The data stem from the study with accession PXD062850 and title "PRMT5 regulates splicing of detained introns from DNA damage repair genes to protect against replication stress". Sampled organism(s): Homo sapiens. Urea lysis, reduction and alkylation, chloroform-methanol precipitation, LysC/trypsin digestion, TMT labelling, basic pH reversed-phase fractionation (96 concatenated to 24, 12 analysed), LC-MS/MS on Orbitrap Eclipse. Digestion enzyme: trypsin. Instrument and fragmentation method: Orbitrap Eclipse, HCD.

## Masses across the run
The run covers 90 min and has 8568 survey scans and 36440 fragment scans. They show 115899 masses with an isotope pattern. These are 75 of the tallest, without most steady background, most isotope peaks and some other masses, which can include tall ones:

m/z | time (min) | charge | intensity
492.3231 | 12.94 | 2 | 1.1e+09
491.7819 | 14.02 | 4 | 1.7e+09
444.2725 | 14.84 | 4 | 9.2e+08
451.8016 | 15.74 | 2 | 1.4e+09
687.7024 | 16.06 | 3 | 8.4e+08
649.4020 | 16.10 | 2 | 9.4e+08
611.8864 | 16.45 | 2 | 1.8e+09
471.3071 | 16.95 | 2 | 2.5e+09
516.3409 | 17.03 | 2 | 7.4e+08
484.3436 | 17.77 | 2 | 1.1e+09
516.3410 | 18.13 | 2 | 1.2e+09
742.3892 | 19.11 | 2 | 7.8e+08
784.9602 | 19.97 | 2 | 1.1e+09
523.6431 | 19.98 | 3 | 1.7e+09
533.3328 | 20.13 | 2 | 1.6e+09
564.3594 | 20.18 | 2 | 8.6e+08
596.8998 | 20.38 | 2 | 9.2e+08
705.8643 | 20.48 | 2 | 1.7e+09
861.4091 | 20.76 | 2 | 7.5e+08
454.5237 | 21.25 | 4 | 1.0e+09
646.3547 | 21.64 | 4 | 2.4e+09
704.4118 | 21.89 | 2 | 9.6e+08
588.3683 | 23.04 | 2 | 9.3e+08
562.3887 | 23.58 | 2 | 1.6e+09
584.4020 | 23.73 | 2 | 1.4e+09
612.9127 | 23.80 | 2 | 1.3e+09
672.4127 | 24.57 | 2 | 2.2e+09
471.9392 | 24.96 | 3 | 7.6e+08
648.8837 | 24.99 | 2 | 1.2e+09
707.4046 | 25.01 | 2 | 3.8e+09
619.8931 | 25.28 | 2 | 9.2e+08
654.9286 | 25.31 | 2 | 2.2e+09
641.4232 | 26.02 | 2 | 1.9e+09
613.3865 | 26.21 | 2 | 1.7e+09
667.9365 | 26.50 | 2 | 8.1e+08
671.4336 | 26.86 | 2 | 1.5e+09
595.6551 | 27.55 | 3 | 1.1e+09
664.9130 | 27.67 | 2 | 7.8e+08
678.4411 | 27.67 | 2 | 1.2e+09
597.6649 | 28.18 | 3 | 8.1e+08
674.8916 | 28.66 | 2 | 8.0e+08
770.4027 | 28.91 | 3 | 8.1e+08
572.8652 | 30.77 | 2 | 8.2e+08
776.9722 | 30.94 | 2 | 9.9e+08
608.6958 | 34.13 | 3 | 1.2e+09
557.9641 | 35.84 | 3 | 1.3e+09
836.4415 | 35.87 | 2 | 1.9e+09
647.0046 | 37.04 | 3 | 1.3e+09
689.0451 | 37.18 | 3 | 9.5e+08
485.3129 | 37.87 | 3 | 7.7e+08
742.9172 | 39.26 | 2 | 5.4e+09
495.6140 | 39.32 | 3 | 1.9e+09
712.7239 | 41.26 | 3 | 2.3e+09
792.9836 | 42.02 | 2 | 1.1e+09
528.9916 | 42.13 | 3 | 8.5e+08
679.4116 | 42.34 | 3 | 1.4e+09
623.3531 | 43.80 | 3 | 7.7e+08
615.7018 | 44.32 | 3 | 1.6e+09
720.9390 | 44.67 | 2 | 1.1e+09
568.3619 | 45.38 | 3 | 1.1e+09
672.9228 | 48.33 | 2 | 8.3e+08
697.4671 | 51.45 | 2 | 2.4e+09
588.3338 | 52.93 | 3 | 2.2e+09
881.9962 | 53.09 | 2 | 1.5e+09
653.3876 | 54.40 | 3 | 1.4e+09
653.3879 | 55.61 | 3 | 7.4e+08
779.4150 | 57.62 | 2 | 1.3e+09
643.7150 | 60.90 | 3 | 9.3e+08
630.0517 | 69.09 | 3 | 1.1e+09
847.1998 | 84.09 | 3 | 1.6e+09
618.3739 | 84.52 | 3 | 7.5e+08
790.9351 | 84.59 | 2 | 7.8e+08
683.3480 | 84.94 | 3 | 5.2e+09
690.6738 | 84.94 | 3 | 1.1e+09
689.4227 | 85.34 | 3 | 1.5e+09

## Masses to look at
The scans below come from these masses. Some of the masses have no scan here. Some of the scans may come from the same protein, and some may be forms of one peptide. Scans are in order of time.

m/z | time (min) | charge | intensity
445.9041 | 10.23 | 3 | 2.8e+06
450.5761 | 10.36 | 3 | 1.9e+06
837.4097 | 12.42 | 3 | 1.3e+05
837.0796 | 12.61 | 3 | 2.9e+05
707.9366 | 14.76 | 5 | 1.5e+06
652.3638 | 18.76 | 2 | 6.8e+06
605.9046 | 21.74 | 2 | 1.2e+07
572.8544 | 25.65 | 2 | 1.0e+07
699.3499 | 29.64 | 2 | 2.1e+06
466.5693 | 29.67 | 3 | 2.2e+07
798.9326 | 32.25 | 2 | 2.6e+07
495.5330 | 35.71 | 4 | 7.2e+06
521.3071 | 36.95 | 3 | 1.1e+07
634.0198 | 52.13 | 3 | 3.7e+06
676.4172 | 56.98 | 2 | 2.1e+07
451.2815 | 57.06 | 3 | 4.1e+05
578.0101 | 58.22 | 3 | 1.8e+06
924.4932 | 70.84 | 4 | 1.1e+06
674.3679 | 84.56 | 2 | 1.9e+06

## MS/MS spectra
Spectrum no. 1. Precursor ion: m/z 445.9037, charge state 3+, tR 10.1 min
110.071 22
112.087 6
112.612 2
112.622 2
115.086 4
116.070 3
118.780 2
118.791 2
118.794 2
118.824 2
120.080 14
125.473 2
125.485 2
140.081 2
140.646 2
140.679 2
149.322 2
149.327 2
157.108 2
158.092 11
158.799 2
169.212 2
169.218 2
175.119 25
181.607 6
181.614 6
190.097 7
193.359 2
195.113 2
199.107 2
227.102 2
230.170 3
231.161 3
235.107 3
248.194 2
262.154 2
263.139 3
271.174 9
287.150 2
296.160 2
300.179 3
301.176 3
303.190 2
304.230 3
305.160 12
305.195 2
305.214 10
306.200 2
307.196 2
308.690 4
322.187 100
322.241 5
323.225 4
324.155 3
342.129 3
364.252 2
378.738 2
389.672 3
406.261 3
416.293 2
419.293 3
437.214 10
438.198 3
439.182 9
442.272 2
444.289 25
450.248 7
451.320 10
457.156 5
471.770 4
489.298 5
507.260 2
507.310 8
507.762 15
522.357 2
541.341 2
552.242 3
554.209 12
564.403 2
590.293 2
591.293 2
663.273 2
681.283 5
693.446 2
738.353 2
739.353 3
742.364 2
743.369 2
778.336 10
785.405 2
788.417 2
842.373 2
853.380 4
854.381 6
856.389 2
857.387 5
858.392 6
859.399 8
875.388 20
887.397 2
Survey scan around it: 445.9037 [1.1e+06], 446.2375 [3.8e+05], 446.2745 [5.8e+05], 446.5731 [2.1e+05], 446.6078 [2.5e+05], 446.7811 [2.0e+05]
Shortlist:
1) [TMTpro]-RPPEDDFR, secure, 99%
From: RNA-binding protein 12B (RBM12B, Q8IXT5)
Identified fragments: 112.087 (imm. R-NH3); 120.080 (imm. F); 157.108 (y1-H2O); 158.092 (y1-NH3); 175.119 (y1); 195.113 (internal PP); 199.107 (internal PE-CO); 227.102 (internal PE); 231.161 (b1++); 271.174 (b2-NH3++); 305.160 (y2-NH3); 305.214 (intact tag); 322.187 (y2); 324.155 (internal PPE); 342.129 (internal PED); 389.672 (y6++); 437.214 (y3); 438.198 (y7++); 439.182 (internal PPED); 450.248 (b5++); 457.156 (internal PEDD); 507.762 (b6++); 541.341 (b2-NH3); 552.242 (y4); 554.209 (internal PPEDD); 663.273 (y5-H2O); 681.283 (y5); 778.336 (y6); 875.388 (y7)

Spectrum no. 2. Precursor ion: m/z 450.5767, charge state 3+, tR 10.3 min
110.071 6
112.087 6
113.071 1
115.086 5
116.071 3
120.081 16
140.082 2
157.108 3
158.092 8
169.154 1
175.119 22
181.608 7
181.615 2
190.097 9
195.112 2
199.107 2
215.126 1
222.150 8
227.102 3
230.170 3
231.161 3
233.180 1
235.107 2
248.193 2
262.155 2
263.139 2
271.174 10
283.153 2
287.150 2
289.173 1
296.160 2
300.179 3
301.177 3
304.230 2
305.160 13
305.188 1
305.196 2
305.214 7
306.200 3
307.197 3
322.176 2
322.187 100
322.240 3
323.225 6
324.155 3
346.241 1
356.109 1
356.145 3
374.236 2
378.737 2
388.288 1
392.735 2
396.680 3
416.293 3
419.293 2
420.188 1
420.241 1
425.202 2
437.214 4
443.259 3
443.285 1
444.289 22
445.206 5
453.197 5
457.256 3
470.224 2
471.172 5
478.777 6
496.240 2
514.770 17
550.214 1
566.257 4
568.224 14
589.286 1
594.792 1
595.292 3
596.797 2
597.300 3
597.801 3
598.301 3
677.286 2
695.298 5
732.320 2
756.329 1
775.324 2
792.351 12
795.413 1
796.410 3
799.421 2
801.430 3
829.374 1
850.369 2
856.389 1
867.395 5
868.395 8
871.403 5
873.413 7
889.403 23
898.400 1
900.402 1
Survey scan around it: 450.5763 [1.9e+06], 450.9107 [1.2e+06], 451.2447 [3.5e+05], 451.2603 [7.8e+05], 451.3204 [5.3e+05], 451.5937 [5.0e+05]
Shortlist:
1) [TMTpro]-RPPEEDFR, secure, 99%
From: RNA-binding protein 12B (RBM12B, Q8IXT5)
Identified fragments: 112.087 (imm. R-NH3); 120.081 (imm. F); 157.108 (y1-H2O); 158.092 (y1-NH3); 175.119 (y1); 195.112 (internal PP); 199.107 (internal PE-CO); 227.102 (internal PE); 231.161 (b1++); 271.174 (b2-NH3++); 305.160 (y2-NH3); 305.214 (intact tag); 322.187 (y2); 324.155 (internal PPE); 356.145 (internal PEE); 392.735 (b4++); 396.680 (y6++); 420.188 (y3-NH3); 437.214 (y3); 445.206 (y7++); 453.197 (internal PPEE); 457.256 (b5++); 471.172 (internal PEED); 514.770 (b6++); 566.257 (y4); 568.224 (internal PPEED); 677.286 (y5-H2O); 695.298 (y5); 775.324 (y6-NH3); 792.351 (y6); 889.403 (y7)

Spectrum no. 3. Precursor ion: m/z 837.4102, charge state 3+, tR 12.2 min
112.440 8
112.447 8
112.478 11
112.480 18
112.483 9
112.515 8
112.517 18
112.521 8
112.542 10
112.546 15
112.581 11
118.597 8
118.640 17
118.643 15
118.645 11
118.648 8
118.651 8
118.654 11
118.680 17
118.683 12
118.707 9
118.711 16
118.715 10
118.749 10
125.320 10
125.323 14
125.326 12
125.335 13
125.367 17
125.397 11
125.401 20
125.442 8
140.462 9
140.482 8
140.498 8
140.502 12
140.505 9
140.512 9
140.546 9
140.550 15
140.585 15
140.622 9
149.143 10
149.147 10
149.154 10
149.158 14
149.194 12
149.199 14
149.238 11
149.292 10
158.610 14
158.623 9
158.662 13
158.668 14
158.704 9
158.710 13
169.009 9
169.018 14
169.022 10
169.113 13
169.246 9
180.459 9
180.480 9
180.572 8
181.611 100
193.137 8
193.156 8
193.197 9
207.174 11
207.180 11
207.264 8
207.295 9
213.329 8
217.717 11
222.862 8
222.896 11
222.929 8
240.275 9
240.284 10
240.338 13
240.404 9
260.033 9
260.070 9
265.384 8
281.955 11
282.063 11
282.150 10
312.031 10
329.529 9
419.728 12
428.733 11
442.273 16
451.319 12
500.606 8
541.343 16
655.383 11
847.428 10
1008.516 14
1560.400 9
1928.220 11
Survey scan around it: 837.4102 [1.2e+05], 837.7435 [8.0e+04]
Shortlist:
1) [TMTpro]-HVNSNQC[Carbamidomethyl]LDEPSEEDK[TMTpro] selected as M+1, uncertain, 60%
From: Polypeptide N-acetylgalactosaminyltransferase 13 (GALNT13, Q8IUC8), if the peptide is right
Identified fragments: 419.728 (b5-H2O++); 428.733 (b5++); 442.273 (b1); 451.319 (y1); 541.343 (b2); 655.383 (b3); 1008.516 (y6)

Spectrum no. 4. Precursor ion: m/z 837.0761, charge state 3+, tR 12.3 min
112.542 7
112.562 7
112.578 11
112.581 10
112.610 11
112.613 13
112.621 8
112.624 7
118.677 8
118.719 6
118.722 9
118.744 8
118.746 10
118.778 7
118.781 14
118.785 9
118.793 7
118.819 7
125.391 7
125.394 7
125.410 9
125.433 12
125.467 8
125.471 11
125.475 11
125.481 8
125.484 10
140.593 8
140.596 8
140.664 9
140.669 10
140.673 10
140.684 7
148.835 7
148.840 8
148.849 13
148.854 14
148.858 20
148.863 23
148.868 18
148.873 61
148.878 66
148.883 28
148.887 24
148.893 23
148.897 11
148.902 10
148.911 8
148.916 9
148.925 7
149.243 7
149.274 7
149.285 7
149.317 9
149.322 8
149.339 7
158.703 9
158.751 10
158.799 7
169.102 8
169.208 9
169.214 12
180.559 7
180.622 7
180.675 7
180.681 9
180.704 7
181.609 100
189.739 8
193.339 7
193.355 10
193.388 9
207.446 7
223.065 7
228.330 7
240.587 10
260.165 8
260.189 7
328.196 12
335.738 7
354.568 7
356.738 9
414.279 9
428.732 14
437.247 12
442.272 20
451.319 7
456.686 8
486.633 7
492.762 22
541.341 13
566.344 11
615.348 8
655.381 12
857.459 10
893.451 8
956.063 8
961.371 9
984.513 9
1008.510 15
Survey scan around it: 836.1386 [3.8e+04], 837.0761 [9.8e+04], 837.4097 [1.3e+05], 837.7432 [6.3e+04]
Shortlist:
1) [TMTpro]-HVNSNQC[Carbamidomethyl]LDEPSEEDK[TMTpro], probable, 90%
From: Polypeptide N-acetylgalactosaminyltransferase 13 (GALNT13, Q8IUC8)
Identified fragments: 328.196 (b3++); 414.279 (a1); 428.732 (b5++); 442.272 (b1); 451.319 (y1); 492.762 (b6++); 541.341 (b2); 566.344 (y2); 655.381 (b3); 893.451 (y5-H2O); 984.513 (b6); 1008.510 (y6)

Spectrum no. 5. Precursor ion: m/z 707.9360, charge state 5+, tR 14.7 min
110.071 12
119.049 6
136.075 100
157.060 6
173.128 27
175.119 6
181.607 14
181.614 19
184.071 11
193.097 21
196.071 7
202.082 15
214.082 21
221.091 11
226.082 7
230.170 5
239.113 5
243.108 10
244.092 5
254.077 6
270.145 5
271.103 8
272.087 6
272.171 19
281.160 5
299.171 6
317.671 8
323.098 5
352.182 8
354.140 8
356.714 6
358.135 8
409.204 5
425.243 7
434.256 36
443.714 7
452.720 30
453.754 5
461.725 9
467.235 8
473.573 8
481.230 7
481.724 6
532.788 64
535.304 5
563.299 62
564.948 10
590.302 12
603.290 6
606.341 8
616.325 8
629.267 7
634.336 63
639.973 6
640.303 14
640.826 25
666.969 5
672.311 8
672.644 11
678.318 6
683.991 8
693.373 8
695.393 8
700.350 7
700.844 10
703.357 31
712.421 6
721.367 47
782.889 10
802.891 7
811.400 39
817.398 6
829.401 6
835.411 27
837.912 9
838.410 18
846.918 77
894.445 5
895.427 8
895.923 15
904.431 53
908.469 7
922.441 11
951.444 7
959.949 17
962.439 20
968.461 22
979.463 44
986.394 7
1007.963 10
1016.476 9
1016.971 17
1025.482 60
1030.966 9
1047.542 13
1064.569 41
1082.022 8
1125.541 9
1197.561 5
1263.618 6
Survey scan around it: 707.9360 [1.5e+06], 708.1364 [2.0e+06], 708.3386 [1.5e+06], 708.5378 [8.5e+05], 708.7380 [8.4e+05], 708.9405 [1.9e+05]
Shortlist:
1) [TMTpro]-EEASNSGYGSSINQDAGFHTN[Deamidated]GTGHGNLRPR, secure, 99%
From: RNA-binding protein 12B (RBM12B, Q8IXT5)
Identified fragments: 110.071 (imm. H); 136.075 (imm. Y); 175.119 (y1); 184.071 (internal SN-H2O); 193.097 (internal GY-CO); 202.082 (internal SN); 221.091 (internal GY); 239.113 (internal HT); 243.108 (internal NQ); 244.092 (internal QD); 272.171 (y2); 354.140 (internal HTN[Deamidated]); 356.714 (y6++); 358.135 (internal NQD); 425.243 (y7++); 434.256 (b1); 453.754 (y8++); 532.788 (y10++); 535.304 (a2); 563.299 (b2); 564.948 (y16+++); 590.302 (y11++); 603.290 (y17+++); 606.341 (a3); 616.325 (b3-H2O); 634.336 (b3); 640.826 (y12++); 683.991 (y19+++); 693.373 (a4); 695.393 (y6-NH3); 700.350 (y13-H2O++); 700.844 (y13-NH3++); 703.357 (b4-H2O); 712.421 (y6); 721.367 (b4); 782.889 (y14++); 802.891 (y15-NH3++); 811.400 (y15++); 817.398 (b5-H2O); 835.411 (b5); 837.912 (y16-H2O++); 838.410 (y16-NH3++); 846.918 (y16++); 894.445 (a6); 895.427 (y17-H2O++); 895.923 (y17-NH3++); 904.431 (y17++); 922.441 (b6); 959.949 (y18-NH3++); 962.439 (b7-NH3); 968.461 (y18++); 979.463 (b7); 1016.476 (y19-H2O++); 1016.971 (y19-NH3++); 1025.482 (y19++); 1047.542 (y10-NH3); 1064.569 (y10); 1082.022 (y20++); 1125.541 (y21++); 1197.561 (y23++); 1263.618 (y12-NH3)

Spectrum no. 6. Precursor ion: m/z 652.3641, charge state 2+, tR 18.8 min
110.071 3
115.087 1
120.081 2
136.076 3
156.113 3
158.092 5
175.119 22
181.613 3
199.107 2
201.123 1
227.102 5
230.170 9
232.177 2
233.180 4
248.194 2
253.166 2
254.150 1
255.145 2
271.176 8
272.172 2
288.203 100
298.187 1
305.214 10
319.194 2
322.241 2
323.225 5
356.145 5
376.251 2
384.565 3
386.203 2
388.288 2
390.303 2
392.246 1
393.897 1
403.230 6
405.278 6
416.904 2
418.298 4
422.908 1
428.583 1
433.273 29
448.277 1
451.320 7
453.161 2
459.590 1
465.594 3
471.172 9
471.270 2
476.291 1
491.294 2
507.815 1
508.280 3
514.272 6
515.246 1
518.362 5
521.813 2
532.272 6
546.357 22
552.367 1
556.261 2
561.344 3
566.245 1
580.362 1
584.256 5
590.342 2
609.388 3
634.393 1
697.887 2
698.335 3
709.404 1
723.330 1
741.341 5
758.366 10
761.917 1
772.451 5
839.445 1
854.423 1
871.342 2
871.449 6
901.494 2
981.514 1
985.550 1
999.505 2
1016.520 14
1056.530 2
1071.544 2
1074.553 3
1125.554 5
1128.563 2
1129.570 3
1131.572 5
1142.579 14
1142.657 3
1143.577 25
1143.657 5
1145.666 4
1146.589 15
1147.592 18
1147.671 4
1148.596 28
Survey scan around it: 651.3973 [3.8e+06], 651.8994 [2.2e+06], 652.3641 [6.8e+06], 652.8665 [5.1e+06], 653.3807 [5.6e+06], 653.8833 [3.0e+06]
Shortlist:
1) [TMTpro]-QLPEEDLR, secure, 99%
From: RNA-binding protein 12B (RBM12B, Q8IXT5)
Identified fragments: 158.092 (y1-NH3); 175.119 (y1); 199.107 (internal PE-CO); 227.102 (internal PE); 271.176 (y2-NH3); 288.203 (y2); 305.214 (intact tag); 356.145 (internal PEE); 386.203 (y3-NH3); 403.230 (y3); 405.278 (a1); 433.273 (b1); 471.172 (internal PEED); 515.246 (y4-NH3); 518.362 (a2); 532.272 (y4); 546.357 (b2); 584.256 (internal PEEDL); 741.341 (y6-NH3); 758.366 (y6); 772.451 (b4); 854.423 (y7-NH3); 871.449 (y7); 901.494 (b5); 1016.520 (b6)

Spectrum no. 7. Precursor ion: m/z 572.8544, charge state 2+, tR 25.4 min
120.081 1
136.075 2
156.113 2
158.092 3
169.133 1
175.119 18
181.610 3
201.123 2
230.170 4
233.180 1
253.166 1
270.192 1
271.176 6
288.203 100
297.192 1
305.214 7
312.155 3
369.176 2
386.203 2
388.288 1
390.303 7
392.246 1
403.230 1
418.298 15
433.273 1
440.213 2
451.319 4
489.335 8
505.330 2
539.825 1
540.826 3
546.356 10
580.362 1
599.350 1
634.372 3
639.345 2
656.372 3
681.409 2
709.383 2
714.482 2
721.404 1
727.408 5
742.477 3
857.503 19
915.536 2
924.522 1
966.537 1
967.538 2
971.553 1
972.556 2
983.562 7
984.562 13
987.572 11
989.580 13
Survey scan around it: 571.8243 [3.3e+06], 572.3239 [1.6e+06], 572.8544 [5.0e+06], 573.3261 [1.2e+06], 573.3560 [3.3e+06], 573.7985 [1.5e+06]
Shortlist:
1) [TMTpro]-IAGPVDIR, secure, 99%
From: RNA-binding protein 12B (RBM12B, Q8IXT5)
Identified fragments: 158.092 (y1-NH3); 175.119 (y1); 270.192 (y2-H2O); 271.176 (y2-NH3); 288.203 (y2); 305.214 (intact tag); 312.155 (internal PVD); 369.176 (internal GPVD); 386.203 (y3-NH3); 390.303 (a1); 403.230 (y3); 418.298 (b1); 489.335 (b2); 546.356 (b3); 599.350 (y5); 639.345 (y6-NH3); 656.372 (y6); 714.482 (a5); 727.408 (y7); 742.477 (b5); 857.503 (b6)

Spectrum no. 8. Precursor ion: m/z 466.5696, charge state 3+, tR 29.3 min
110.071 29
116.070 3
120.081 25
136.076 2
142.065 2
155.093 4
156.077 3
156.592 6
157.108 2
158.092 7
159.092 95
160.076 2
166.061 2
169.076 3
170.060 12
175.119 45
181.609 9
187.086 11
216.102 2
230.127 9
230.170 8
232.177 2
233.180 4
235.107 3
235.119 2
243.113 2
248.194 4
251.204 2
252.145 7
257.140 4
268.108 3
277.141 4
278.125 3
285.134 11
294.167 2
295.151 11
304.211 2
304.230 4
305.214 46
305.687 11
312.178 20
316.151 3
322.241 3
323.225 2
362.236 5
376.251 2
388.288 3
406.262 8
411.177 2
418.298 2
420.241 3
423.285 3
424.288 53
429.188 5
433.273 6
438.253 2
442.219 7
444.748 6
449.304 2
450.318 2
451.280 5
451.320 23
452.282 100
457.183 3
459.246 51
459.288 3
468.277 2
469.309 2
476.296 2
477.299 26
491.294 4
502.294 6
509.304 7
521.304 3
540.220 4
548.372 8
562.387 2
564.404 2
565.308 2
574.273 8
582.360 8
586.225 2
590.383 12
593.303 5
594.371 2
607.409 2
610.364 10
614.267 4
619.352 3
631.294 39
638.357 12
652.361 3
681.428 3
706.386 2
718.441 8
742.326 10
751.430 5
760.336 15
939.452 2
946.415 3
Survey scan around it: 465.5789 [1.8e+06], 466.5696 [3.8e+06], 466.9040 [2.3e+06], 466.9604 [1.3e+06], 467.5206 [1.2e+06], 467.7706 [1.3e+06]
Shortlist:
1) [TMTpro]-FWEGDFHR, secure, 99%
From: Cysteine--tRNA ligase, cytoplasmic (CARS1, P49589)
Identified fragments: 110.071 (imm. H); 120.081 (imm. F); 156.592 (y2++); 157.108 (y1-H2O); 158.092 (y1-NH3); 159.092 (imm. W); 175.119 (y1); 230.127 (y3++); 257.140 (internal FH-CO); 285.134 (internal FH); 294.167 (y2-H2O); 295.151 (y2-NH3); 305.214 (intact tag); 312.178 (y2); 316.151 (y5++); 424.288 (a1); 442.219 (y3-NH3); 452.282 (b1); 457.183 (internal GDFH); 459.246 (y3); 574.273 (y4); 610.364 (a2); 614.267 (y5-NH3); 631.294 (y5); 638.357 (b2); 742.326 (y6-H2O); 760.336 (y6); 939.452 (b5); 946.415 (y7)

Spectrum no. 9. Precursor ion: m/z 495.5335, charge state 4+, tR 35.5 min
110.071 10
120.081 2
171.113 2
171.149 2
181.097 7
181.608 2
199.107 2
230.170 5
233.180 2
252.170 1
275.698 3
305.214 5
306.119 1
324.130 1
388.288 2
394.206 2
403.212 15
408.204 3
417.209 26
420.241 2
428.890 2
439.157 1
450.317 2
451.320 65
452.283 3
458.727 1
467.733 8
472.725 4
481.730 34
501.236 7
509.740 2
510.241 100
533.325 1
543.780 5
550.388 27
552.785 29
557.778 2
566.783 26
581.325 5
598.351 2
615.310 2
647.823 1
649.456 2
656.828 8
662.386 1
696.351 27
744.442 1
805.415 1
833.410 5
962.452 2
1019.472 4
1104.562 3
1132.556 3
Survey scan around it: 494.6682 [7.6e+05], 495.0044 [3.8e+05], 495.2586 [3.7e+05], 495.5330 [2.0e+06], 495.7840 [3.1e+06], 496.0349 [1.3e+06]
Shortlist:
1) [TMTpro]-FEDHEGLPTVVK[TMTpro], secure, 99%
From: Cysteine--tRNA ligase, cytoplasmic (CARS1, P49589)
Identified fragments: 110.071 (imm. H); 120.081 (imm. F); 171.113 (internal GL); 181.097 (internal PT-H2O); 199.107 (internal PT); 275.698 (y2++); 305.214 (intact tag); 306.119 (internal HEG-H2O); 324.130 (internal HEG); 408.204 (b4-H2O++); 417.209 (b4++); 439.157 (internal DHEG); 451.320 (y1); 452.283 (b1); 472.725 (b5-H2O++); 481.730 (b5++); 501.236 (b6-H2O++); 510.241 (b6++); 550.388 (y2); 557.778 (b7-H2O++); 566.783 (b7++); 581.325 (b2); 615.310 (b8++); 649.456 (y3); 656.828 (b9-H2O++); 696.351 (b3); 805.415 (a4); 833.410 (b4); 962.452 (b5); 1019.472 (b6); 1104.562 (a7); 1132.556 (b7)

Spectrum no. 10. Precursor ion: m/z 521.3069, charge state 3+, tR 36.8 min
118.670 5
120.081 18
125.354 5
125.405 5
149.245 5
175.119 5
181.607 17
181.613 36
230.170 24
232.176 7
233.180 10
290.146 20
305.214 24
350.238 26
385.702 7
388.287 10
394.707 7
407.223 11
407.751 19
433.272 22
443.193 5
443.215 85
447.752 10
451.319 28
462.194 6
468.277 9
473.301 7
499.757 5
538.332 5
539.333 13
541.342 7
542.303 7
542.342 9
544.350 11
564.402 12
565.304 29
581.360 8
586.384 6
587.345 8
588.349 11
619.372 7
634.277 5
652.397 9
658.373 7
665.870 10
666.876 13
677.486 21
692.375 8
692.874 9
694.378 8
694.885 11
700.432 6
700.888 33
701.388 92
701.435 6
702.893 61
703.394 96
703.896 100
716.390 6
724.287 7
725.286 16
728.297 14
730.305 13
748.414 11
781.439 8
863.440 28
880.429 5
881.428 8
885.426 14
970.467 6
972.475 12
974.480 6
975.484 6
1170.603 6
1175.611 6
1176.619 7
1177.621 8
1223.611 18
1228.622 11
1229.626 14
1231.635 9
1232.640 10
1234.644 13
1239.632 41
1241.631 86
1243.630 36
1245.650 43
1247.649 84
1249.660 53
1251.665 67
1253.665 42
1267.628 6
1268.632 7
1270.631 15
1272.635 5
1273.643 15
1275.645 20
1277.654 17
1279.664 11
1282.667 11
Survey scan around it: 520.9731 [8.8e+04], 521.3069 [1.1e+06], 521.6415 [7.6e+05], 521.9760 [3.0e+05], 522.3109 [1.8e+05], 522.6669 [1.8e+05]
Shortlist:
1) [TMTpro]-QSVEDILK[TMTpro], carrying a sodium ion in place of a proton (+21.982 Da) at an undetermined site, uncertain, 40%
From: Phosphoglucomutase-1 (PGM1, P36871), if the peptide is right
Identified fragments: 305.214 (intact tag); 407.751 (y4++); 433.272 (b1); 451.319 (y1); 564.402 (y2); 619.372 (b3); 677.486 (y3); 748.414 (b4); 885.426 (b5)

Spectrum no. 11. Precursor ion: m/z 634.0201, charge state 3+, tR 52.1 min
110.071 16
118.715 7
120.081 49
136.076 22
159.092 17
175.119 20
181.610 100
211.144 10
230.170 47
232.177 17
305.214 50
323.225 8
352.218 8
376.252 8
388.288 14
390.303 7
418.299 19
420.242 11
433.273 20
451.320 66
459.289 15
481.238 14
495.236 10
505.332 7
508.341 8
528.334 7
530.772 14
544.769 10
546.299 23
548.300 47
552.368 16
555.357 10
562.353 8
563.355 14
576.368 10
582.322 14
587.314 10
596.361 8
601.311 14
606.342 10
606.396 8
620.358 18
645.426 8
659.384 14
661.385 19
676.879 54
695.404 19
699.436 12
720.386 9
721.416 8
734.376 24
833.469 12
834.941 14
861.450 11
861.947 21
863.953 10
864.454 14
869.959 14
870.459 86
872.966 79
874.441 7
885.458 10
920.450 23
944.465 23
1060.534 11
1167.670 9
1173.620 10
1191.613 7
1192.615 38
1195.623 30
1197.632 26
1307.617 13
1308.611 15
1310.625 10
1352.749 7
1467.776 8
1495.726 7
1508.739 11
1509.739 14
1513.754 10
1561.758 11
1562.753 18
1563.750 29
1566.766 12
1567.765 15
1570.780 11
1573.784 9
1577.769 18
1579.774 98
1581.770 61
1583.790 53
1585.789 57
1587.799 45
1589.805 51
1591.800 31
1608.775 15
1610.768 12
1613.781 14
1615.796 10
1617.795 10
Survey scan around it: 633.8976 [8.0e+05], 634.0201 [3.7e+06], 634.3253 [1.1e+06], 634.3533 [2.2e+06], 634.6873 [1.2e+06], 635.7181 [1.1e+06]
Shortlist: none found

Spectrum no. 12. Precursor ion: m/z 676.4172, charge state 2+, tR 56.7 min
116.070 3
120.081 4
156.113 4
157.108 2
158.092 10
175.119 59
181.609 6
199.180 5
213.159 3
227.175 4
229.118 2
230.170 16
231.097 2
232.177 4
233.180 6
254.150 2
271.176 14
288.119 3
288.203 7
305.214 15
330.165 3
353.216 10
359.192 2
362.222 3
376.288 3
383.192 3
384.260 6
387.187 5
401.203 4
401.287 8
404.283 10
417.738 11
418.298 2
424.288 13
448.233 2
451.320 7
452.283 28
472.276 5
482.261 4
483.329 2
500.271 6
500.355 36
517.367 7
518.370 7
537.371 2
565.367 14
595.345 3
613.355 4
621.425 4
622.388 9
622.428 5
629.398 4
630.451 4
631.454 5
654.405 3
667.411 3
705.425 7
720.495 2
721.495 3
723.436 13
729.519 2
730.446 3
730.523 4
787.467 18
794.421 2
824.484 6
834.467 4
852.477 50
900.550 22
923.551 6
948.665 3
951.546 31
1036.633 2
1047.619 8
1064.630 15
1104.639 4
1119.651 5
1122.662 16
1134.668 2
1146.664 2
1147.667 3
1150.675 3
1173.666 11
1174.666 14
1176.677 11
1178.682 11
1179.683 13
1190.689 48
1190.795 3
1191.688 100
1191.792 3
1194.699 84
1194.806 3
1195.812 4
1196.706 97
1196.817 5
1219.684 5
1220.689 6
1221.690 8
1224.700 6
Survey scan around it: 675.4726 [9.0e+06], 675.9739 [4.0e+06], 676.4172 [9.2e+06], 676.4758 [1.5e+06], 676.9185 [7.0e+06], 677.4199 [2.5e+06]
Shortlist:
1) [TMTpro]-FLGTEVLLR, secure, 99%
From: RNA-binding protein 12B (RBM12B, Q8IXT5)
Identified fragments: 120.081 (imm. F); 157.108 (y1-H2O); 158.092 (y1-NH3); 175.119 (y1); 271.176 (y2-NH3); 288.119 (internal GTE); 288.203 (y2); 305.214 (intact tag); 330.165 (internal TEV); 384.260 (y3-NH3); 387.187 (internal GTEV); 401.203 (internal LGTE); 401.287 (y3); 424.288 (a1); 452.283 (b1); 483.329 (y4-NH3); 500.355 (y4); 537.371 (a2); 565.367 (b2); 622.388 (b3); 629.398 (y5); 667.411 (precursor-H2O++); 705.425 (b4-H2O); 723.436 (b4); 730.446 (y6); 787.467 (y7); 824.484 (a5); 834.467 (b5-H2O); 852.477 (b5); 900.550 (y8); 923.551 (a6); 951.546 (b6); 1036.633 (a7); 1064.630 (b7)

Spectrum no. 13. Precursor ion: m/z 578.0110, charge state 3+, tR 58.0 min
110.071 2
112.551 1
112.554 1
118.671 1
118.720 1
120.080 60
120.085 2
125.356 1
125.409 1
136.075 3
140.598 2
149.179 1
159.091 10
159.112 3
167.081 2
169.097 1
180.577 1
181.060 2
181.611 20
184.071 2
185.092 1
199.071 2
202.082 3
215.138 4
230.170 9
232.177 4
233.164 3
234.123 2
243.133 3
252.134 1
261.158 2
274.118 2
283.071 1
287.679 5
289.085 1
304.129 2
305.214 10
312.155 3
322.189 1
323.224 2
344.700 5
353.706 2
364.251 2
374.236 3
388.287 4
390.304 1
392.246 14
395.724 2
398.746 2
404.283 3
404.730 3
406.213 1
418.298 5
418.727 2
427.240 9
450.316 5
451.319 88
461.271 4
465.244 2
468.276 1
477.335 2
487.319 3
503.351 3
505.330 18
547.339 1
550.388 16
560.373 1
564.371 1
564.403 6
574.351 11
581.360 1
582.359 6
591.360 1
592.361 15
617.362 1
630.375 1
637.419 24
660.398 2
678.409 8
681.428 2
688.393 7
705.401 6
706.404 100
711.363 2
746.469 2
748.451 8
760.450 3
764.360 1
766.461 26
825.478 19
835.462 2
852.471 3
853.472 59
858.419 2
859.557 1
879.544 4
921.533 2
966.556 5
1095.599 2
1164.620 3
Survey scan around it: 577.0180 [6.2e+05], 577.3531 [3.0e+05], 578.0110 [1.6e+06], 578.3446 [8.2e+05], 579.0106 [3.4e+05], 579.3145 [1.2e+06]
Shortlist:
1) [TMTpro]-SLSNFIESVK[TMTpro], secure, 99%
From: RNA-binding protein 12B (RBM12B, Q8IXT5)
Identified fragments: 120.080 (imm. F); 184.071 (internal SN-H2O); 202.082 (internal SN); 215.138 (internal IE-CO); 233.164 (internal FI-CO); 243.133 (internal IE); 261.158 (internal FI); 305.214 (intact tag); 364.251 (a1); 392.246 (b1); 451.319 (y1); 477.335 (a2); 487.319 (b2-H2O); 505.330 (b2); 550.388 (y2); 564.371 (a3); 574.351 (b3-H2O); 592.361 (b3); 637.419 (y3); 678.409 (a4); 688.393 (b4-H2O); 706.404 (b4); 748.451 (y4-H2O); 766.461 (y4); 825.478 (a5); 835.462 (b5-H2O); 853.472 (b5); 879.544 (y5); 966.556 (b6); 1095.599 (b7); 1164.620 (b8-H2O)

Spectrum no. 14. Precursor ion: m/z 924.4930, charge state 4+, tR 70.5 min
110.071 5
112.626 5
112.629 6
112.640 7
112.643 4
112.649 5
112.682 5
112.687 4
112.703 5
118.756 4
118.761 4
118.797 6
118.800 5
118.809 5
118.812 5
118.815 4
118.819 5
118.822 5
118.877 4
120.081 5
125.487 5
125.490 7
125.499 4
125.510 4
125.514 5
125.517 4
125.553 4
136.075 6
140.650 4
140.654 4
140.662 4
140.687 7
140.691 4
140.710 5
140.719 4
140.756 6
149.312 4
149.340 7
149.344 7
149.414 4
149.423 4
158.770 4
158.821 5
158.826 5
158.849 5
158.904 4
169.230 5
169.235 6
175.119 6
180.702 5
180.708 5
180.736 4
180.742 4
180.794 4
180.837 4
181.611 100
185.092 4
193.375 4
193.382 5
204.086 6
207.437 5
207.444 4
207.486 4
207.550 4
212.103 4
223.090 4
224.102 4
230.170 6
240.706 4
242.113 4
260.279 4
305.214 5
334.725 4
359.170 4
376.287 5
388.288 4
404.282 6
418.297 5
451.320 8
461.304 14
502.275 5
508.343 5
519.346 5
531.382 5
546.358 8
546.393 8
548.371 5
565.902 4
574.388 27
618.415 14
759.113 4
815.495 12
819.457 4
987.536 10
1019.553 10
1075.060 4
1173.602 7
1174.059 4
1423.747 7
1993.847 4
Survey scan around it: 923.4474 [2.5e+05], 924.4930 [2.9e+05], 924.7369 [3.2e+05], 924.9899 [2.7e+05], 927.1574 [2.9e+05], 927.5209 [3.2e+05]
Shortlist:
1) [TMTpro]-VGIPSGLGAEC[Carbamidomethyl]PSQPPLHGIHIADNNPFNLLR, probable, 90%
From: BCL11 transcription factor A (BCL11A, Q9H165)
Identified fragments: 110.071 (imm. H); 120.081 (imm. F); 175.119 (y1); 305.214 (intact tag); 376.287 (a1); 404.282 (b1); 461.304 (b2); 546.393 (a3); 574.388 (b3); 815.495 (b6); 987.536 (y8); 1019.553 (y18++); 1075.060 (y19-NH3++); 1173.602 (y10); 1423.747 (y12)

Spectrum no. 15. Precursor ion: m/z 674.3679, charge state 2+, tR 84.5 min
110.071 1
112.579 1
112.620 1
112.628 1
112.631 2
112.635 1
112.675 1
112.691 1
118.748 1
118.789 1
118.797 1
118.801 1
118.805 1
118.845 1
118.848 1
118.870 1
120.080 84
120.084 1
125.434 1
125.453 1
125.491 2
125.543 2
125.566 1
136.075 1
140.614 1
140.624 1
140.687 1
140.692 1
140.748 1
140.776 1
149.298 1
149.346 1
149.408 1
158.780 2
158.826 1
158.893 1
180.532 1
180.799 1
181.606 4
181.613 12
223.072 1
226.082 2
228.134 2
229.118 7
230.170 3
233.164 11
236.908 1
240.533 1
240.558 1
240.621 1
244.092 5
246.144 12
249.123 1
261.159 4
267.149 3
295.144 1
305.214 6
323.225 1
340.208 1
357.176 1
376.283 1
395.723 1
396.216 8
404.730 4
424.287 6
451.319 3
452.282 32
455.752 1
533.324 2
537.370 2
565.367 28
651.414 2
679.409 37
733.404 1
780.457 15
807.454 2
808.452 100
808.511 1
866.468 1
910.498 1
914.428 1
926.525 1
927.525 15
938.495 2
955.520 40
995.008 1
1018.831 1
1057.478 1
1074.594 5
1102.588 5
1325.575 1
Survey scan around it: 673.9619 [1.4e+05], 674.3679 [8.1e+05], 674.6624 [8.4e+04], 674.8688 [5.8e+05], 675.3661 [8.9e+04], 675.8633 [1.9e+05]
Shortlist:
1) [TMTpro]-FLNEFFLN, secure, 98%
From: Cysteine--tRNA ligase, cytoplasmic (CARS1, P49589)
Identified fragments: 120.080 (imm. F); 226.082 (internal NE-H2O); 228.134 (y2-H2O); 229.118 (y2-NH3); 233.164 (internal FL-CO); 244.092 (internal NE); 246.144 (y2); 261.159 (internal FL); 267.149 (internal FF-CO); 295.144 (internal FF); 305.214 (intact tag); 357.176 (internal LNE); 424.287 (a1); 452.282 (b1); 537.370 (a2); 565.367 (b2); 651.414 (a3); 679.409 (b3); 780.457 (a4); 808.452 (b4); 927.525 (a5); 938.495 (b5-NH3); 955.520 (b5); 1074.594 (a6); 1102.588 (b6)

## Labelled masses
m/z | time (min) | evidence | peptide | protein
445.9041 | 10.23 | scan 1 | [TMTpro]-RPPEDDFR | RBM12B
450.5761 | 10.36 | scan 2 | [TMTpro]-RPPEEDFR | RBM12B
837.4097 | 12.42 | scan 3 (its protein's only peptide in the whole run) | [TMTpro]-HVNSNQC[Carbamidomethyl]LDEPSEEDK[TMTpro] selected as M+1 (uncertain) | GALNT13, if the peptide is right (rests on one peptide)
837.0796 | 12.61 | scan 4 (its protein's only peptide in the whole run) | [TMTpro]-HVNSNQC[Carbamidomethyl]LDEPSEEDK[TMTpro] | GALNT13 (rests on one peptide)
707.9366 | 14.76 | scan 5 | [TMTpro]-EEASNSGYGSSINQDAGFHTN[Deamidated]GTGHGNLRPR | RBM12B
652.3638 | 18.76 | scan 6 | [TMTpro]-QLPEEDLR | RBM12B
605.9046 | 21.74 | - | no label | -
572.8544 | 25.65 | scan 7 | [TMTpro]-IAGPVDIR | RBM12B
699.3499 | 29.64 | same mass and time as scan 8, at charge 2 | [TMTpro]-FWEGDFHR | CARS1
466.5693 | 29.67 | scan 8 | [TMTpro]-FWEGDFHR | CARS1
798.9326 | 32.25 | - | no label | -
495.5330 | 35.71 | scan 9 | [TMTpro]-FEDHEGLPTVVK[TMTpro] | CARS1
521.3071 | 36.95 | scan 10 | [TMTpro]-QSVEDILK[TMTpro] + a sodium ion in place of a proton (+21.982 Da) (site open) (only a guess) | PGM1, if the peptide is right
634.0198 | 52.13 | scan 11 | no label | -
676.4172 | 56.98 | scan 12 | [TMTpro]-FLGTEVLLR | RBM12B
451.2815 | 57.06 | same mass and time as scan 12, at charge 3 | [TMTpro]-FLGTEVLLR | RBM12B
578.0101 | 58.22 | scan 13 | [TMTpro]-SLSNFIESVK[TMTpro] | RBM12B
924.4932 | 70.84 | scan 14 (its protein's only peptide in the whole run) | [TMTpro]-VGIPSGLGAEC[Carbamidomethyl]PSQPPLHGIHIADNNPFNLLR | BCL11A (rests on one peptide)
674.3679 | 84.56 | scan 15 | [TMTpro]-FLNEFFLN | CARS1

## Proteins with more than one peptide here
- Scans 1, 2, 5, 6, 7, 12 and 13: 7 peptides of RNA-binding protein 12B (RBM12B, Q8IXT5). These scans cover residues 13-20, 105-145, 465-473, 605-612, 677-684 and 845-852 of its 1001 residues.
- Scans 8, 9 and 15: 3 peptides of Cysteine--tRNA ligase, cytoplasmic (CARS1, P49589). These scans cover residues 218-225, 458-465 and 629-640 of its 748 residues.